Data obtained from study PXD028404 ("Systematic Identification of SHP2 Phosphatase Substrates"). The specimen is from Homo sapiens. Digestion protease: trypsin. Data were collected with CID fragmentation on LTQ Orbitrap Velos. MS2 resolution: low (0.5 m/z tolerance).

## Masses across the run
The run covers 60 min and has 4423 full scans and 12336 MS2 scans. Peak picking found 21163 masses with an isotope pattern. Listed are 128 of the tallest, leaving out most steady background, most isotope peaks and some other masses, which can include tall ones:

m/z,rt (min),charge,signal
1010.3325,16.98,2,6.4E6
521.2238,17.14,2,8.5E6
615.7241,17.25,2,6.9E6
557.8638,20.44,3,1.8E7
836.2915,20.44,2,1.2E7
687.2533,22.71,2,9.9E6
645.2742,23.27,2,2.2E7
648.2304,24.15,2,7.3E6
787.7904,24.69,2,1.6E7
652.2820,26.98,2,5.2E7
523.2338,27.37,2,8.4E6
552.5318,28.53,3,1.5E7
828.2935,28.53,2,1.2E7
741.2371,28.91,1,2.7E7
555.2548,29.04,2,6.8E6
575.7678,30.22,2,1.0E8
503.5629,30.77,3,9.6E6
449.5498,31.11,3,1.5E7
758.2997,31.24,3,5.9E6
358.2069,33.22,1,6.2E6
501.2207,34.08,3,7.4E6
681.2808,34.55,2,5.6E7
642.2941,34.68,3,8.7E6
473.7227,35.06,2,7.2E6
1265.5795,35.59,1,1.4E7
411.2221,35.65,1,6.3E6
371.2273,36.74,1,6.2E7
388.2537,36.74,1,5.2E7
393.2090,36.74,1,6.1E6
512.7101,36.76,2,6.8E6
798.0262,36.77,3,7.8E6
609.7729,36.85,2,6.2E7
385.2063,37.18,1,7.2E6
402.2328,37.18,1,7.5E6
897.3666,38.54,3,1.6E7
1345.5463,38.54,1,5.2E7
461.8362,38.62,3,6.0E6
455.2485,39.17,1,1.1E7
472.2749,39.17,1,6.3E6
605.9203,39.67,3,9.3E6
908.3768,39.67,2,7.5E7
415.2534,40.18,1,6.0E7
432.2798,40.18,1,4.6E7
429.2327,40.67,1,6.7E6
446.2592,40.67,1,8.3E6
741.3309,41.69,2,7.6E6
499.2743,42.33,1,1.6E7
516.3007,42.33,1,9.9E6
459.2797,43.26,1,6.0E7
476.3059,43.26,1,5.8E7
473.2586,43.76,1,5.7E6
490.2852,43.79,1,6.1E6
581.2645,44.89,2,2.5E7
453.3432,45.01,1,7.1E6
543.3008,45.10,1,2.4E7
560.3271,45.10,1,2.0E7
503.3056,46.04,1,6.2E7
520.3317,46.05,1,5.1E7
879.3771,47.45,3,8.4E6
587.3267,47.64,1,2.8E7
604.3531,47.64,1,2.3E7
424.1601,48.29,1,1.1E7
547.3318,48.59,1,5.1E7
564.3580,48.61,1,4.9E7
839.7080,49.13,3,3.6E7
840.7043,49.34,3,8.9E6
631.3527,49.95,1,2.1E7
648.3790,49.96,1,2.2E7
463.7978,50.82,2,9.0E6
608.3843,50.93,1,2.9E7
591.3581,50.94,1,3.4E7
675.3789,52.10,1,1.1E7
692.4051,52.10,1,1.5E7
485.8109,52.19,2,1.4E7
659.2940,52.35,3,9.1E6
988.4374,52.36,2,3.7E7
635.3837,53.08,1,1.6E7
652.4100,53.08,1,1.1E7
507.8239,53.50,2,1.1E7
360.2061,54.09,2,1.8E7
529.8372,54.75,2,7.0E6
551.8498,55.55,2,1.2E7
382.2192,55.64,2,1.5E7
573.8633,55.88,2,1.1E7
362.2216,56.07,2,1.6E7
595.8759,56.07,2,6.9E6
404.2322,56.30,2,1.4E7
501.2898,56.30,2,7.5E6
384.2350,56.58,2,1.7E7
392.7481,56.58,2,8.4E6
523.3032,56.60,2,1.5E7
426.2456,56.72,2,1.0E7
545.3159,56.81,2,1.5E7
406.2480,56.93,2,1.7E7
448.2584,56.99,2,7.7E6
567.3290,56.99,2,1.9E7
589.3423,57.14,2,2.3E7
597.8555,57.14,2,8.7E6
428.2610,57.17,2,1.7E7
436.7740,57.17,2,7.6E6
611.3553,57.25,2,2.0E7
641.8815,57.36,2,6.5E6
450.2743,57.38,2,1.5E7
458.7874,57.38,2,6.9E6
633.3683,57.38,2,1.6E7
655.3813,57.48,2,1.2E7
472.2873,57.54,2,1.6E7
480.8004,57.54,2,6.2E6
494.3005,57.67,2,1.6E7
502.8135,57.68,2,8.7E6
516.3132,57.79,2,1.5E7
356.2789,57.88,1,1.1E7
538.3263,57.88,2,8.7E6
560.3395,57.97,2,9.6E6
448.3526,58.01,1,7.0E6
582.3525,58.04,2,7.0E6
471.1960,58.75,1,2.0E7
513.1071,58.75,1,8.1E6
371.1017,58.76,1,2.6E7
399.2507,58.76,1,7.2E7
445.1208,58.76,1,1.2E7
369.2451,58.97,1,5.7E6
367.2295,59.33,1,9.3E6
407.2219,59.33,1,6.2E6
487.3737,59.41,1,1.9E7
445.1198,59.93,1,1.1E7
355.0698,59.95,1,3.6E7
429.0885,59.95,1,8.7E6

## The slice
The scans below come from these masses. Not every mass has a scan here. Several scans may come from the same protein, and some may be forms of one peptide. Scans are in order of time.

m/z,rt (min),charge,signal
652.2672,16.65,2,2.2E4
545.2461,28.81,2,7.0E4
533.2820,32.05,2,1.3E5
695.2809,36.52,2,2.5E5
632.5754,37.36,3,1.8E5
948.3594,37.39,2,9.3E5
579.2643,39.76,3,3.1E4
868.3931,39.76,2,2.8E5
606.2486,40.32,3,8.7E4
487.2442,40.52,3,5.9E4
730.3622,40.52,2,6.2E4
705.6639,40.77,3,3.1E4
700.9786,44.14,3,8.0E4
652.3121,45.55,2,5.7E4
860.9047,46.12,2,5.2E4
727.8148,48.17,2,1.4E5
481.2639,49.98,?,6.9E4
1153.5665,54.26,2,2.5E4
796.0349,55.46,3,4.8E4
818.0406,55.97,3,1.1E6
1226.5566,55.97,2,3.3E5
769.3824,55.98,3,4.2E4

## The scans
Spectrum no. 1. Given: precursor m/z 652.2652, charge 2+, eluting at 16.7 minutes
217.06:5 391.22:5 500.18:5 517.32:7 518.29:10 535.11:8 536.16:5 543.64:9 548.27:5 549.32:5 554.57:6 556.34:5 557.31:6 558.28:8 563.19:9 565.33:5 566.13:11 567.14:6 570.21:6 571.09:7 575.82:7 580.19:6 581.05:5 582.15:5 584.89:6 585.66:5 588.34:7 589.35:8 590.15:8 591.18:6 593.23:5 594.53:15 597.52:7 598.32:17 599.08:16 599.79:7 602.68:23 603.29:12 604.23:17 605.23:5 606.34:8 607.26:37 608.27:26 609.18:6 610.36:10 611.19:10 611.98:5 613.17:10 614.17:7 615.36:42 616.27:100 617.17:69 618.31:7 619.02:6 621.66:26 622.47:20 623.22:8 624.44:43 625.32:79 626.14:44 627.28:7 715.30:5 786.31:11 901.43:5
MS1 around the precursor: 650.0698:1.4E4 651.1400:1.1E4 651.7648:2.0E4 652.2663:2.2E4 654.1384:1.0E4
Marked peaks: y5 at 616.27, y6 +V at 715.30, y7 +A at 786.31, y8 +D at 901.43, y10++ +AN at 543.64, b2 +SE at 217.06, b5 +AND at 517.32, b6 +A at 588.34, y5-H3PO4 at 518.29, y5-H2O at 598.32, b5-NH3 at 500.18, b6-H2O at 570.21, prec-H3PO4++ at 602.68
Hits: {"SEANDAVNSS[+79.9663]TK at M+1": "35%", "SEANDAVNS[+79.9663]STK at M+1": "35%", "SEANDAVNSST[+79.9663]K at M+1": "10%", "something unlisted": "20%"}
Positional isomers that this scan does not fully resolve.

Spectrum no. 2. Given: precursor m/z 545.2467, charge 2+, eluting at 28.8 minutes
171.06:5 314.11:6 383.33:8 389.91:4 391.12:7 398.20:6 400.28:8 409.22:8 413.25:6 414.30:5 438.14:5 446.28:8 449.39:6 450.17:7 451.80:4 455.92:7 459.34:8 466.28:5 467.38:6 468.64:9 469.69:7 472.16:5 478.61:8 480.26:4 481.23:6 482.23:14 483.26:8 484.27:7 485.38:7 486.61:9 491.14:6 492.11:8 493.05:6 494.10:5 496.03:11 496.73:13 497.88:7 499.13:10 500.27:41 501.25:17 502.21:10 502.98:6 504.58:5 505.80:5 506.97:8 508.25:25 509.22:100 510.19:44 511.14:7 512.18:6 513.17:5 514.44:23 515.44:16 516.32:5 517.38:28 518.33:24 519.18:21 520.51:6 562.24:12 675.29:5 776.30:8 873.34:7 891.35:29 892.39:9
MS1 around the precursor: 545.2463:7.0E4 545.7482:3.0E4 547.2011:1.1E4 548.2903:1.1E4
Marked peaks: y4 at 562.24, y5 +L at 675.29, y6 +T at 776.30, y7 +D at 891.35, y7++ at 446.28, y8++ +V at 496.03, b3 +VVD at 314.11, y7-H2O at 873.34, a2 at 171.06, a5 at 500.27, y7 M+1 at 892.39
Hits: {"VVDTLY[+79.9663]DGK": "95%"}

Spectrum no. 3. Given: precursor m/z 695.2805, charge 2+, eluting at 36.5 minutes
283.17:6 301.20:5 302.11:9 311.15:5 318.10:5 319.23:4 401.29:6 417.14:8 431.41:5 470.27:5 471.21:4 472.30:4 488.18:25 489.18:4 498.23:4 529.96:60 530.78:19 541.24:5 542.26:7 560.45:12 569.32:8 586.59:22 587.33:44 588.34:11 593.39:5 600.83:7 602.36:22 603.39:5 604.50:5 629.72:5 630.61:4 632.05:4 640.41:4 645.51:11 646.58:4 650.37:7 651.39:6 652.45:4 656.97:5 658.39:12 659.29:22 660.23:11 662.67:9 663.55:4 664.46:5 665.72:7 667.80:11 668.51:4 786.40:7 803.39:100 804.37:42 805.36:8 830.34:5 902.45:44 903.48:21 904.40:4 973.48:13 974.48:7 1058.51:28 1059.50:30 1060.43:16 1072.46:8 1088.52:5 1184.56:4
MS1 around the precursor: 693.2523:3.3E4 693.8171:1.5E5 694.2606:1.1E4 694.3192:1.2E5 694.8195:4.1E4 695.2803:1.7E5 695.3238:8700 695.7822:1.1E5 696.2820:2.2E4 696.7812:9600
Marked peaks: y3 +NGK at 318.10, y4 +L at 431.41, y5 +E at 560.45, y6 +Y[+79.9663] at 803.39, y7 +V at 902.45, y8 +A at 973.48, y9 +D at 1088.52, y10++ +D at 602.36, b3 +DAD at 302.11, b4 +D at 417.14, b5 +A at 488.18, b6 +V at 587.33, b7 +Y[+79.9663] at 830.34, b9 +EL at 1072.46, y3-NH3 at 301.20, y5-H2O at 542.26, y6-NH3 at 786.40, b5-H2O at 470.27, b6-H2O at 569.32, b5 M+1 at 489.18, b6 M+1 at 588.34, y6 M+1 at 804.37, y7 M+1 at 903.48, y8 M+1 at 974.48
Hits: {"DADDAVY[+79.9663]ELNGK": "99%"}

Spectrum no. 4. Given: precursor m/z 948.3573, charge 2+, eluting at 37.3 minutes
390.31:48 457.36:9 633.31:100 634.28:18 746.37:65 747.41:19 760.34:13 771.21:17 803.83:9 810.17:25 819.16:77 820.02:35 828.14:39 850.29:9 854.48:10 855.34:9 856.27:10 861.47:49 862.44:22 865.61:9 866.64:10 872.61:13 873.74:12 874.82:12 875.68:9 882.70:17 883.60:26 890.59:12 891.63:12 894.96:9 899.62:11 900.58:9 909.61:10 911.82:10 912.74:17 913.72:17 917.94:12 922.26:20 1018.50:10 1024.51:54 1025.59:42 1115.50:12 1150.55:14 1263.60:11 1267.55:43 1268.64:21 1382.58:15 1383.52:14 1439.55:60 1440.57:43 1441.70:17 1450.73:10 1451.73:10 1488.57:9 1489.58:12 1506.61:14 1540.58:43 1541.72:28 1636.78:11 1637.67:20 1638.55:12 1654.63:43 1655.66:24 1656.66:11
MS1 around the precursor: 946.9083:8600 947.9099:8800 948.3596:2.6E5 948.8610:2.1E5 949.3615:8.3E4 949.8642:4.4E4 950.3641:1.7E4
Marked peaks: y4 at 390.31, y5 +Y[+79.9663] at 633.31, y6 +L at 746.37, y7 +D at 861.47, y8 +Y at 1024.51, y9 +Y[+79.9663] at 1267.55, y10 +D at 1382.58, y11 +G at 1439.55, y12 +T at 1540.58, y13 +N at 1654.63, y13++ at 828.14, b4 at 457.36, b9 at 1150.55, b10 +L at 1263.60, b11 +Y[+79.9663] at 1506.61, b7-H2O at 854.48, b8-NH3 at 1018.50, b11-H2O at 1488.57, b11-NH3 at 1489.58, y5 M+1 at 634.28, y6 M+1 at 747.41, y7 M+1 at 862.44, y8 M+1 at 1025.59, y9 M+1 at 1268.64, y10 M+1 at 1383.52, y11 M+1 at 1440.57, y12 M+1 at 1541.72, y13 M+1 at 1655.66
Hits: {"IQNTGDY[+79.9663]YDLY[+79.9663]GGEK": "99%"}

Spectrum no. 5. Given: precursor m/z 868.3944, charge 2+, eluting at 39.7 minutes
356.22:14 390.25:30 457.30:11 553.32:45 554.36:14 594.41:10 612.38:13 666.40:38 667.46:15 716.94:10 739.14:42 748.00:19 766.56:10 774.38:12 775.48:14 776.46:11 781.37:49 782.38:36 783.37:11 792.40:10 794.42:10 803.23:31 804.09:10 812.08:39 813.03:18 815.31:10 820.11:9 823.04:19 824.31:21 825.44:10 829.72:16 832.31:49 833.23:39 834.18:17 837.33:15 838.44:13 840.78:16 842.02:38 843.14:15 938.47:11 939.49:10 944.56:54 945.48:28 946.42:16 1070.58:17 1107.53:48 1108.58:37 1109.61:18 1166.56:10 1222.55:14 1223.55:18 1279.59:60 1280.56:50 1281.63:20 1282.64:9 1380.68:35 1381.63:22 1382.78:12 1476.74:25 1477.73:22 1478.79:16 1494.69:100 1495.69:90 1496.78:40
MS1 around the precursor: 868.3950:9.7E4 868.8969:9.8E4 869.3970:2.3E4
Relative to scan 4, this peptide measures about 159.93 Da lighter. The peaks in common include that scan's b4 and y4. Moved by the same mass: that scan's y9 to 1107.53, y10 to 1222.55, y11 to 1279.59, y12 to 1380.68, y13 to 1494.69.
Marked peaks: y4 at 390.25, y5 +Y at 553.32, y6 +L at 666.40, y7 +D at 781.37, y8 +Y at 944.56, y9 +Y at 1107.53, y10 +D at 1222.55, y11 +G at 1279.59, y12 +T at 1380.68, y13 +N at 1494.69, y13++ at 748.00, y14++ +Q at 812.08, b3 +IQN at 356.22, b4 +T at 457.30, b7 +GDY at 792.40, b9 +YD at 1070.58, b6-NH3 at 612.38, b7-H2O at 774.38, b8-NH3 at 938.47, b10-NH3 at 1166.56, y5 M+1 at 554.36, y6 M+1 at 667.46, y8 M+1 at 945.48, y9 M+1 at 1108.58, y11 M+1 at 1280.56, y12 M+1 at 1381.63, y13 M+1 at 1495.69
Hits: {"IQNTGDYYDLYGGEK": "99%"}

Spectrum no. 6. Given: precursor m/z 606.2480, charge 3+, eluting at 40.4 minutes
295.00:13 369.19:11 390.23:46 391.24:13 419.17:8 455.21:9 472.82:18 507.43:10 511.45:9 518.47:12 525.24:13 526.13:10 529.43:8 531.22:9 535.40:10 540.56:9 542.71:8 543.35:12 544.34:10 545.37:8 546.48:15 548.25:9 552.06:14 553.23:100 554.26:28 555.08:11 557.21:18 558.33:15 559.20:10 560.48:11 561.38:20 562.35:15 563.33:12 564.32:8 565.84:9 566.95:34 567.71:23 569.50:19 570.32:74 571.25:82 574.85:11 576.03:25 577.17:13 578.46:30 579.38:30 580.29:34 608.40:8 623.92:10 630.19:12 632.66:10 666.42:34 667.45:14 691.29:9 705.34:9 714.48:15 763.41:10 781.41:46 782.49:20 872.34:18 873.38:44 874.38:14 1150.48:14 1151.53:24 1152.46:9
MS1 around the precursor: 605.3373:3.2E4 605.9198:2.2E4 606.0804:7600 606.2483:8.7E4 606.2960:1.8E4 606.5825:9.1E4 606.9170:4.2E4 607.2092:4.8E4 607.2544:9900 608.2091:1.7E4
Relative to scan 5, this peptide measures about 80.95 Da heavier. The peaks in common include scan 5's y4, y5, y6 and y7. Moved by the same mass: scan 5's b7 to 873.38, b9 to 1151.53.
Marked peaks: y4 at 390.23, y5 +Y at 553.23, y6 +L at 666.42, y7 +D at 781.41, y8++ +Y at 472.82, b7 at 873.38, b9 +YD at 1151.53, b11++ +LY at 714.48, b10-H2O++ at 623.92, b11-H2O++ at 705.34, y6 M+1 at 667.45, y7 M+1 at 782.49, b7 M+1 at 874.38, b9 M+1 at 1152.46
Hits: {"IQN[+0.9840]T[+79.9663]GDYYDLYGGEK": "60%", "IQ[+0.9840]NT[+79.9663]GDYYDLYGGEK": "25%", "something unlisted": "15%"}

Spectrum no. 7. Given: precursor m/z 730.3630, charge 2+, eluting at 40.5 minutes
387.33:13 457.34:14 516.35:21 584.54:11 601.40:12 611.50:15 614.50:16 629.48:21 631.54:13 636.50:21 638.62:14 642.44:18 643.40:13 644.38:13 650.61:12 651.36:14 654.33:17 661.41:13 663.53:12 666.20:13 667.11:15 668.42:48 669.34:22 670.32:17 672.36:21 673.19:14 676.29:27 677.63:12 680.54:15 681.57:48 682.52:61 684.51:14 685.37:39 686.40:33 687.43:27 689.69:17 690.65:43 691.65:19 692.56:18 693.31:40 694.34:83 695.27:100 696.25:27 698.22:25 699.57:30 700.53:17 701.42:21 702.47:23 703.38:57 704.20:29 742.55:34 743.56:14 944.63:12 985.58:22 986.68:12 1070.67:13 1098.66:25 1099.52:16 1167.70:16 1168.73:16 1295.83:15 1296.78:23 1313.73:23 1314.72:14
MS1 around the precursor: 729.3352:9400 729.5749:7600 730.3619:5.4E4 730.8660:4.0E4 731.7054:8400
Marked peaks: y7 at 944.63, b3 +RTE at 387.33, b4 +E at 516.35, b5 +L at 629.48, b6 +I at 742.55, b7 +Y[+79.9663] at 985.58, b8 +L at 1098.66, b10 +SQ at 1313.73, y5-NH3 at 701.42, b5-H2O at 611.50, b9-H2O at 1167.70, b10-NH3 at 1296.78, a8 at 1070.67, b6 M+1 at 743.56, b7 M+1 at 986.68, b8 M+1 at 1099.52, b10 M+1 at 1314.72
Hits: {"RTEELIY[+79.9663]LSQK": "99%"}

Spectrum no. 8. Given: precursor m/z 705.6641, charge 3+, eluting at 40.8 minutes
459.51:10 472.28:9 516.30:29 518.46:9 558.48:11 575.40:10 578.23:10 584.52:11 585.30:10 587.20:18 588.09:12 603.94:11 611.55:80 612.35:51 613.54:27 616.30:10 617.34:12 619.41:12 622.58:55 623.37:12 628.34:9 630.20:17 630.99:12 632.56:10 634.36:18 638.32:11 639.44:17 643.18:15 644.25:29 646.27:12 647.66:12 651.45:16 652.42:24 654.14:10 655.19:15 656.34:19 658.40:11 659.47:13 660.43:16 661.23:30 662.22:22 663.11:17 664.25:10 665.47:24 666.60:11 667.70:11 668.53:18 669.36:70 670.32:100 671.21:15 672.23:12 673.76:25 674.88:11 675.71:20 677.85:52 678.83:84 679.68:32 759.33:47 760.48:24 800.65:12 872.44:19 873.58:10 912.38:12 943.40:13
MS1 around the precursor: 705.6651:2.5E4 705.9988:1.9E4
Marked peaks: y5 at 516.30, y6 +Y[+79.9663] at 759.33, y7 +I at 872.44, y8 +A at 943.40, b4 at 518.46, b11++ at 622.58, b12++ +I at 678.83, b13++ +Y[+79.9663] at 800.65, y6 M+1 at 760.48, y7 M+1 at 873.58
Hits: {"TFLRPSPEDEAIY[+79.9663]GPNTK": "90%"}

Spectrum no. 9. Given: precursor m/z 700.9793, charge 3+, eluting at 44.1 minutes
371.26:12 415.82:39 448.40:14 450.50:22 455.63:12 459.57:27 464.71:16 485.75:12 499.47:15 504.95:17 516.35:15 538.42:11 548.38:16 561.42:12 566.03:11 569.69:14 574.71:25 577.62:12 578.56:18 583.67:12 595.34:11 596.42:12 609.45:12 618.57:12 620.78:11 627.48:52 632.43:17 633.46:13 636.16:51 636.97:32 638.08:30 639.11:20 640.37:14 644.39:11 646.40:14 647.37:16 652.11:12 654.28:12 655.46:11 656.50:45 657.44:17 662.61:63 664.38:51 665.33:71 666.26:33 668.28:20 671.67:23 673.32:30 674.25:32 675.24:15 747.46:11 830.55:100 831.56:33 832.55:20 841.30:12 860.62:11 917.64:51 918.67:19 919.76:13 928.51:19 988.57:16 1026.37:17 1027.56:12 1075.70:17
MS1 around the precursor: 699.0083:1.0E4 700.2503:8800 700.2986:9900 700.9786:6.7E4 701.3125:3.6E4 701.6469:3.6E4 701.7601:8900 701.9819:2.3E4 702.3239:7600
Marked peaks: y4 at 448.40, y5 +L at 561.42, y6 +A at 632.43, y8 +PT at 830.55, y9 +S at 917.64, y9++ at 459.57, y10 +A at 988.57, y11 +S at 1075.70, y11++ at 538.42, b8 at 1026.37, b11++ or b12-H3PO4++ at 636.16, y8 M+1 at 831.56, y9 M+1 at 918.67, b8 M+1 at 1027.56
Hits: {"S[+79.9663]GRDY[+79.9663]STVSASPTALSTLK": "60%", "S[+79.9663]GRDYS[+79.9663]TVSASPTALSTLK": "25%", "S[+79.9663]GRDYST[+79.9663]VSASPTALSTLK": "5%"}
Positional isomers that this scan does not fully resolve.

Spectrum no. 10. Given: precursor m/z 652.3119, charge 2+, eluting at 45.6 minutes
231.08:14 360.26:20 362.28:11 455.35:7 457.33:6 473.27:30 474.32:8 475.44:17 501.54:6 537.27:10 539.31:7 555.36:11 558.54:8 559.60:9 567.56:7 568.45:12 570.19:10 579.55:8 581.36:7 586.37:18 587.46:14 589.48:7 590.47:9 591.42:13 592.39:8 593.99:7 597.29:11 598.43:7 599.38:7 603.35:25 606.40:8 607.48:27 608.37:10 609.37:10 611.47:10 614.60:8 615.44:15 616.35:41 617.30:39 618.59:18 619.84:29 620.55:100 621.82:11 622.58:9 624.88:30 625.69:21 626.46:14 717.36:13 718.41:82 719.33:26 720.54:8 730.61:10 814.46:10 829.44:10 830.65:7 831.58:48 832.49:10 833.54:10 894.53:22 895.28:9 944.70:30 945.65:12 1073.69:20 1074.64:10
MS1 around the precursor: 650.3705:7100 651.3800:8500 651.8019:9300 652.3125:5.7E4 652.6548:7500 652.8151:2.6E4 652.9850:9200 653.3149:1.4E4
Relative to scan 7, the neutral mass is about 156.10 Da lighter. Shared peaks include scan 7's y7. Moved by the same mass: that scan's b3 to 231.08 (b2 here), b4 to 360.26 (b3 here), b5 to 473.27 (b4 here), b6 to 586.37 (b5 here), b7 to 829.44 (b6 here).
Marked peaks: y3 +SQK at 362.28, y4 +L at 475.44, y5 +Y[+79.9663] at 718.41, y6 +I at 831.58, y7 +L at 944.70, y8 +E at 1073.69, b2 +TE at 231.08, b3 +E at 360.26, b4 +L at 473.27, b5 +I at 586.37, b6 +Y[+79.9663] at 829.44, y4-H2O at 457.33, y6-NH3 at 814.46, b4-H2O at 455.35, b5-H2O at 568.45, a5 at 558.54, b4 M+1 at 474.32, y5 M+1 at 719.33, y6 M+1 at 832.49, y7 M+1 at 945.65, y8 M+1 at 1074.64
Hits: {"TEELIY[+79.9663]LSQK": "99%"}

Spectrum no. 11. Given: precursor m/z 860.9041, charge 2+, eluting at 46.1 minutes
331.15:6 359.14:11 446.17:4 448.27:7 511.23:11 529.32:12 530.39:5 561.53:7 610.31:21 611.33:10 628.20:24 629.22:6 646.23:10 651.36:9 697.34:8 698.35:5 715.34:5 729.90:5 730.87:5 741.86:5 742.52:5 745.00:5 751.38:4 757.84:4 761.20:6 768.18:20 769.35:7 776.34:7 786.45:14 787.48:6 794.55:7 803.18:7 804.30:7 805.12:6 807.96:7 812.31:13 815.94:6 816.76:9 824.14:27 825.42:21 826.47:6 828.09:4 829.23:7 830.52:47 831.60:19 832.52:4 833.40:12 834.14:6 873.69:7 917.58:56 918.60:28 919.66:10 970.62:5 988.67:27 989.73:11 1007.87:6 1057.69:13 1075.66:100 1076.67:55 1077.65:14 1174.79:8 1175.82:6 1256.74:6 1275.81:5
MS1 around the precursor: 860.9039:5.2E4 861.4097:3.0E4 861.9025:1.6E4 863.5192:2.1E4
Marked peaks: y4 at 448.27, y5 +L at 561.53, y8 +PTA at 830.52, y9 +S at 917.58, y10 +A at 988.67, y11 +S at 1075.66, y12 +V at 1174.79, y13 +T at 1275.81, b2 +DY[+79.9663] at 359.14, b3 +S at 446.17, b5 +TV at 646.23, b7 +SA at 804.30, y10-H2O at 970.62, y11-H2O at 1057.69, b5-H2O at 628.20, b6-H2O at 715.34, b7-H2O at 786.45, a2 at 331.15, a7 at 776.34, b4-H2O or y11-H2O++ at 529.32, b5-H2O M+1 at 629.22, b7-H2O M+1 at 787.48, y8 M+1 at 831.60, y9 M+1 at 918.60, y10 M+1 at 989.73, y11 M+1 at 1076.67, y12 M+1 at 1175.82
Hits: {"DY[+79.9663]STVSASPTALSTLK": "95%"}

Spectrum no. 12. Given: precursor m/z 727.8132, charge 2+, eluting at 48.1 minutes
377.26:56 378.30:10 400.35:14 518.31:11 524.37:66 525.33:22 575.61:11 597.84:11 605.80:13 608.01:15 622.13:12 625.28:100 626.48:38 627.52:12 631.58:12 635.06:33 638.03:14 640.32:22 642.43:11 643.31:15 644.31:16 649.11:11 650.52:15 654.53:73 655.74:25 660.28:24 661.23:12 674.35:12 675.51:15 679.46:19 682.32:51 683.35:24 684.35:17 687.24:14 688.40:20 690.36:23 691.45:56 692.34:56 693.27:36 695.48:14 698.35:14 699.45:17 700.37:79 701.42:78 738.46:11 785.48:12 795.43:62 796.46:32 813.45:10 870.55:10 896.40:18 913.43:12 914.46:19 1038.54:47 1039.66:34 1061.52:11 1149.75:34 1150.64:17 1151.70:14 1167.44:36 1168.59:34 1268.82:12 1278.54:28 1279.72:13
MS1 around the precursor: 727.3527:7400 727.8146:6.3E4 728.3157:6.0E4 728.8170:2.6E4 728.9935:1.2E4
Marked peaks: y3 +TEK at 377.26, y4 +F at 524.37, y5 +T at 625.28, y6 +L at 738.46, y7 +G at 795.43, y8 +Y[+79.9663] at 1038.54, y9 +E at 1167.44, y10++ +T at 635.06, b4 at 660.28, b7-H2O at 913.43, y3 M+1 at 378.30, y4 M+1 at 525.33, y5 M+1 at 626.48, b4 M+1 at 661.23, y7 M+1 at 796.46, y8 M+1 at 1039.66
Hits: {"WTEY[+79.9663]GLTFTEK": "99%"}

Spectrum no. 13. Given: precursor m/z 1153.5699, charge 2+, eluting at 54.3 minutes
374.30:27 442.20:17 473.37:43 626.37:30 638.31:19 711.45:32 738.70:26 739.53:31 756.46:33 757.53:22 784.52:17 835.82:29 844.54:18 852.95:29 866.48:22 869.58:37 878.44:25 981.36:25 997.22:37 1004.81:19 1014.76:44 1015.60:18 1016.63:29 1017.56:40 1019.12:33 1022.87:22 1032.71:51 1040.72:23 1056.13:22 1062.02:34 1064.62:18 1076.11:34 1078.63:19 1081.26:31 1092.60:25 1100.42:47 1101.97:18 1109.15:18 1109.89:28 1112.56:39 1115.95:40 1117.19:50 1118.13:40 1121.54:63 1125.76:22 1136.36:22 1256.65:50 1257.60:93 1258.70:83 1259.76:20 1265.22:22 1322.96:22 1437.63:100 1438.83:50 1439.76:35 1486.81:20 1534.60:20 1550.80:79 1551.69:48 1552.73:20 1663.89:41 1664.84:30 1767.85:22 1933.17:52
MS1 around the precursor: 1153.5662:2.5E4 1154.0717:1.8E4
Marked peaks: y3 +LNK at 374.30, y4 +V at 473.37, y8 at 1017.56, y11 +YQE at 1437.63, y12 +L at 1550.80, y13 +L at 1663.89, y17++ at 1040.72, b7 at 756.46, b8 +L at 869.58, b9 +Y at 1032.71, b6-NH3 at 626.37, b7-NH3 at 739.53, y11 M+1 at 1438.83, y12 M+1 at 1551.69, y13 M+1 at 1664.84
Hits: {"LINSSQLLYQEY[+79.9663]SDVVLNK": "80%", "LINSSQLLYQEYS[+79.9663]DVVLNK": "10%"}
Positional isomers that this scan does not fully resolve.

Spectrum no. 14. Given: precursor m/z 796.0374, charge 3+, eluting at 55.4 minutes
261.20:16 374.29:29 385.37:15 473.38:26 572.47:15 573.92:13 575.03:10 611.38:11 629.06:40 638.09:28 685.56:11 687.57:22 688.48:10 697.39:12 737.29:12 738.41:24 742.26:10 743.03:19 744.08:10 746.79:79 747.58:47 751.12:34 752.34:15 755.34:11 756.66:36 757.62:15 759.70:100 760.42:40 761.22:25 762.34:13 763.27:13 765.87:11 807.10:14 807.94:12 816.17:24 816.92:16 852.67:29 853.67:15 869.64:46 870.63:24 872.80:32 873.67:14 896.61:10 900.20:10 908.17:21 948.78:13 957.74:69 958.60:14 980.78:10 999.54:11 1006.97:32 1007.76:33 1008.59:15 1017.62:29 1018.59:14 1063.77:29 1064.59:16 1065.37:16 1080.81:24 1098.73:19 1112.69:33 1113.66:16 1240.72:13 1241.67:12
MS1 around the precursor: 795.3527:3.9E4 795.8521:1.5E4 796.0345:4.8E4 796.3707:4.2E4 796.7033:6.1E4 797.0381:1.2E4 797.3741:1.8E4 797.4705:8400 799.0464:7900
Marked peaks: y2 +NK at 261.20, y3 +L at 374.29, y4 +V at 473.38, y5 +V at 572.47, y6 +D at 687.57, y8 +Y[+79.9663]S at 1017.62, y9++ +E at 573.92, y10++ +Q at 638.09, y11++ +Y[+79.9663] at 759.70, y12++ +L at 816.17, y13++ +L at 872.80, y17++ at 1080.81, b7 at 756.66, b8 +L at 869.64, b9 +Y[+79.9663] at 1112.69, b10 +Q at 1240.72, b11++ +E at 685.56, b14++ +Y[+79.9663]SD at 908.17, b15++ +V at 957.74, b16++ +V at 1006.97, b17++ +L at 1063.77, y8-H2O at 999.54, y10-H2O++ at 629.06, b12++ or y12-H2O++ at 807.10, y6 M+1 at 688.48, b7 M+1 at 757.62, b8 M+1 at 870.63, y8 M+1 at 1018.59, b9 M+1 at 1113.66, b10 M+1 at 1241.67
Hits: {"LINSSQLLY[+79.9663]QEY[+79.9663]SDVVLNK": "95%"}

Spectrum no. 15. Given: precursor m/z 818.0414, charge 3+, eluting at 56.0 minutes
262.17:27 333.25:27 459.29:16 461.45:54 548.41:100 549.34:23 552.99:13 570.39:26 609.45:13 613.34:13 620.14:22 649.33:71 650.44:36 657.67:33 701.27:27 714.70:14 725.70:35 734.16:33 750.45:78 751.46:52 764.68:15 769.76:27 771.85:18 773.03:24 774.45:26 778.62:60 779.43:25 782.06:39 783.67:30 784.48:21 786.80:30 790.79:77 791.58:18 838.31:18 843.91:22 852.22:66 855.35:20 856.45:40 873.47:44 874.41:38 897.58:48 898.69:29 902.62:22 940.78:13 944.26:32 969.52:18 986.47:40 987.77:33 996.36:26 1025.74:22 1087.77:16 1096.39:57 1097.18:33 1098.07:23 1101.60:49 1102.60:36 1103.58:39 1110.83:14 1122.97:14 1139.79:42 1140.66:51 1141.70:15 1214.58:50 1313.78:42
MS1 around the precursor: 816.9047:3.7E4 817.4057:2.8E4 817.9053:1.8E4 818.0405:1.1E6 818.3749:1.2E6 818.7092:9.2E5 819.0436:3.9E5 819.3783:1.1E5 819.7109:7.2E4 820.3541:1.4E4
Marked peaks: y2 +SR at 262.17, y3 +A at 333.25, y4 +Q at 461.45, y5 +S at 548.41, y6 +T at 649.33, y7 +T at 750.45, y8 +F at 897.58, y9 +Q at 1025.74, y10++ +N at 570.39, y11++ +V at 620.14, y13++ +DI at 734.16, y14++ +L at 790.79, y17++ +QTA at 940.78, b3 +NTY[+79.9663] at 459.29, b5 +NQ at 701.27, b7 +TA at 873.47, b8 +L at 986.47, b9 +D at 1101.60, b10 +I at 1214.58, b11 +V at 1313.78, b11++ at 657.67, b12++ +N at 714.70, b13++ +Q at 778.62, b14++ +F at 852.22, b15++ +T at 902.62, b19++ at 1096.39, b7-H2O at 855.35, b8-NH3 at 969.52, b13-H2O++ at 769.76, b16-H2O++ at 944.26, b17-H2O++ at 987.77, a6 at 774.45, b20++ or y10 at 1139.79, y5 M+1 at 549.34, y6 M+1 at 650.44, y8 M+1 at 898.69, b9 M+1 at 1102.60
Hits: {"NTY[+79.9663]NQTALDIVNQFTTSQASR": "99%"}

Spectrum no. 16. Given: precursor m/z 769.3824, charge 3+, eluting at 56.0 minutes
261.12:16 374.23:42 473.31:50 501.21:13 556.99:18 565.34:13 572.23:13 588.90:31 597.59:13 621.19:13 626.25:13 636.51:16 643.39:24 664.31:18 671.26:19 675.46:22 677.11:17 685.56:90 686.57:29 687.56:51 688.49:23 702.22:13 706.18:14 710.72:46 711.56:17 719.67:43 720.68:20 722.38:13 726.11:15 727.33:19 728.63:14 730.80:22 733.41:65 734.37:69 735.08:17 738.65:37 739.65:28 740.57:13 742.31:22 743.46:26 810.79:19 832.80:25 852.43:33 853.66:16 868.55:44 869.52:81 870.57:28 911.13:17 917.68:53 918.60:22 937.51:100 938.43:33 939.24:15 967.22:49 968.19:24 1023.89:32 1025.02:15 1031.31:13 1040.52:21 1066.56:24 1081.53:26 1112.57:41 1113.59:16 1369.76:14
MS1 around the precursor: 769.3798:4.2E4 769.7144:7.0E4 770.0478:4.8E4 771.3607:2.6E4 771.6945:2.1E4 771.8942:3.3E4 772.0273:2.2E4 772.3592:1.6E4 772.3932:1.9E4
Against scan 14, the neutral mass is about 79.97 Da lighter. Shared peaks include scan 14's b8, b9, b11++, y2, y3, y4 and y6. Moved by the same mass, divided by the ion's charge: that scan's b15++ to 917.68, b16++ to 967.22, b17++ to 1023.89, y8 to 937.51, y11++ to 719.67.
Marked peaks: y2 +NK at 261.12, y3 +L at 374.23, y4 +V at 473.31, y6 +DV at 687.56, y8 +YS at 937.51, y9 +E at 1066.56, y11++ +Y[+79.9663]Q at 719.67, y13++ +LL at 832.80, y17++ at 1040.52, b6 at 643.39, b8 +LL at 869.52, b9 +Y[+79.9663] at 1112.57, b9++ at 556.99, b11 +QE at 1369.76, b11++ at 685.56, b15++ at 917.68, b16++ +V at 967.22, b17++ +L at 1023.89, b6-NH3 at 626.25, y6 M+1 at 688.49, b8 M+1 at 870.57, y8 M+1 at 938.43, b9 M+1 at 1113.59
Hits: {"LINSSQLLY[+79.9663]QEYSDVVLNK": "99%"}

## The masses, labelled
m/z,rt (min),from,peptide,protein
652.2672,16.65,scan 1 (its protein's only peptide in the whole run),SEANDAVNSS[+79.9663]TK at M+1 (site uncertain),CASC3 (rests on one peptide)
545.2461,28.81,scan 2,VVDTLY[+79.9663]DGK,TJP2
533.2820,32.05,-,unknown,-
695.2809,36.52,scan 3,DADDAVY[+79.9663]ELNGK,SRSF4 (or a close relative)
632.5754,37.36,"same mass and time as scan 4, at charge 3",IQNTGDY[+79.9663]YDLY[+79.9663]GGEK,PTPN11
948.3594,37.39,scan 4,IQNTGDY[+79.9663]YDLY[+79.9663]GGEK,PTPN11
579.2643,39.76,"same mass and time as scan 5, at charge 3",IQNTGDYYDLYGGEK,PTPN11
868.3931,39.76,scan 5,IQNTGDYYDLYGGEK,PTPN11
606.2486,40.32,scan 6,IQN[+0.9840]T[+79.9663]GDYYDLYGGEK (uncertain),PTPN11
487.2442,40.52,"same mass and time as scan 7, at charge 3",RTEELIY[+79.9663]LSQK,ARHGEF5
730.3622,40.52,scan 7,RTEELIY[+79.9663]LSQK,ARHGEF5
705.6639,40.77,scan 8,TFLRPSPEDEAIY[+79.9663]GPNTK,TJP2
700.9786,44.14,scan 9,S[+79.9663]GRDY[+79.9663]STVSASPTALSTLK (site uncertain),ARHGEF5
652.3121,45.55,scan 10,TEELIY[+79.9663]LSQK,ARHGEF5
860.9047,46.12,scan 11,DY[+79.9663]STVSASPTALSTLK,ARHGEF5
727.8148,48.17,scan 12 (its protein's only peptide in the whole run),WTEY[+79.9663]GLTFTEK,VDAC1 (rests on one peptide)
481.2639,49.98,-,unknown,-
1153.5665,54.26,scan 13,LINSSQLLYQEY[+79.9663]SDVVLNK (site uncertain),ARHGEF5
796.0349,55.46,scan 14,LINSSQLLY[+79.9663]QEY[+79.9663]SDVVLNK,ARHGEF5
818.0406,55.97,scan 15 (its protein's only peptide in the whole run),NTY[+79.9663]NQTALDIVNQFTTSQASR,CASKIN2 (rests on one peptide)
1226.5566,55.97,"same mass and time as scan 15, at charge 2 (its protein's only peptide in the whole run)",NTY[+79.9663]NQTALDIVNQFTTSQASR,CASKIN2 (rests on one peptide)
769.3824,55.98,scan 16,LINSSQLLY[+79.9663]QEYSDVVLNK,ARHGEF5

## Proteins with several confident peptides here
- Scans 2 and 8: 2 peptides of Tight junction protein 2 (TJP2, Q9UDY2). These scans cover residues 494-511 and 633-641 of its 1190 residues.
- Scans 7, 9, 10, 11, 13, 14 and 16: 5 peptides of Rho guanine nucleotide exchange factor 5 (ARHGEF5, Q12774). These scans cover residues 652-670, 1089-1107 and 1364-1374 of its 1597 residues.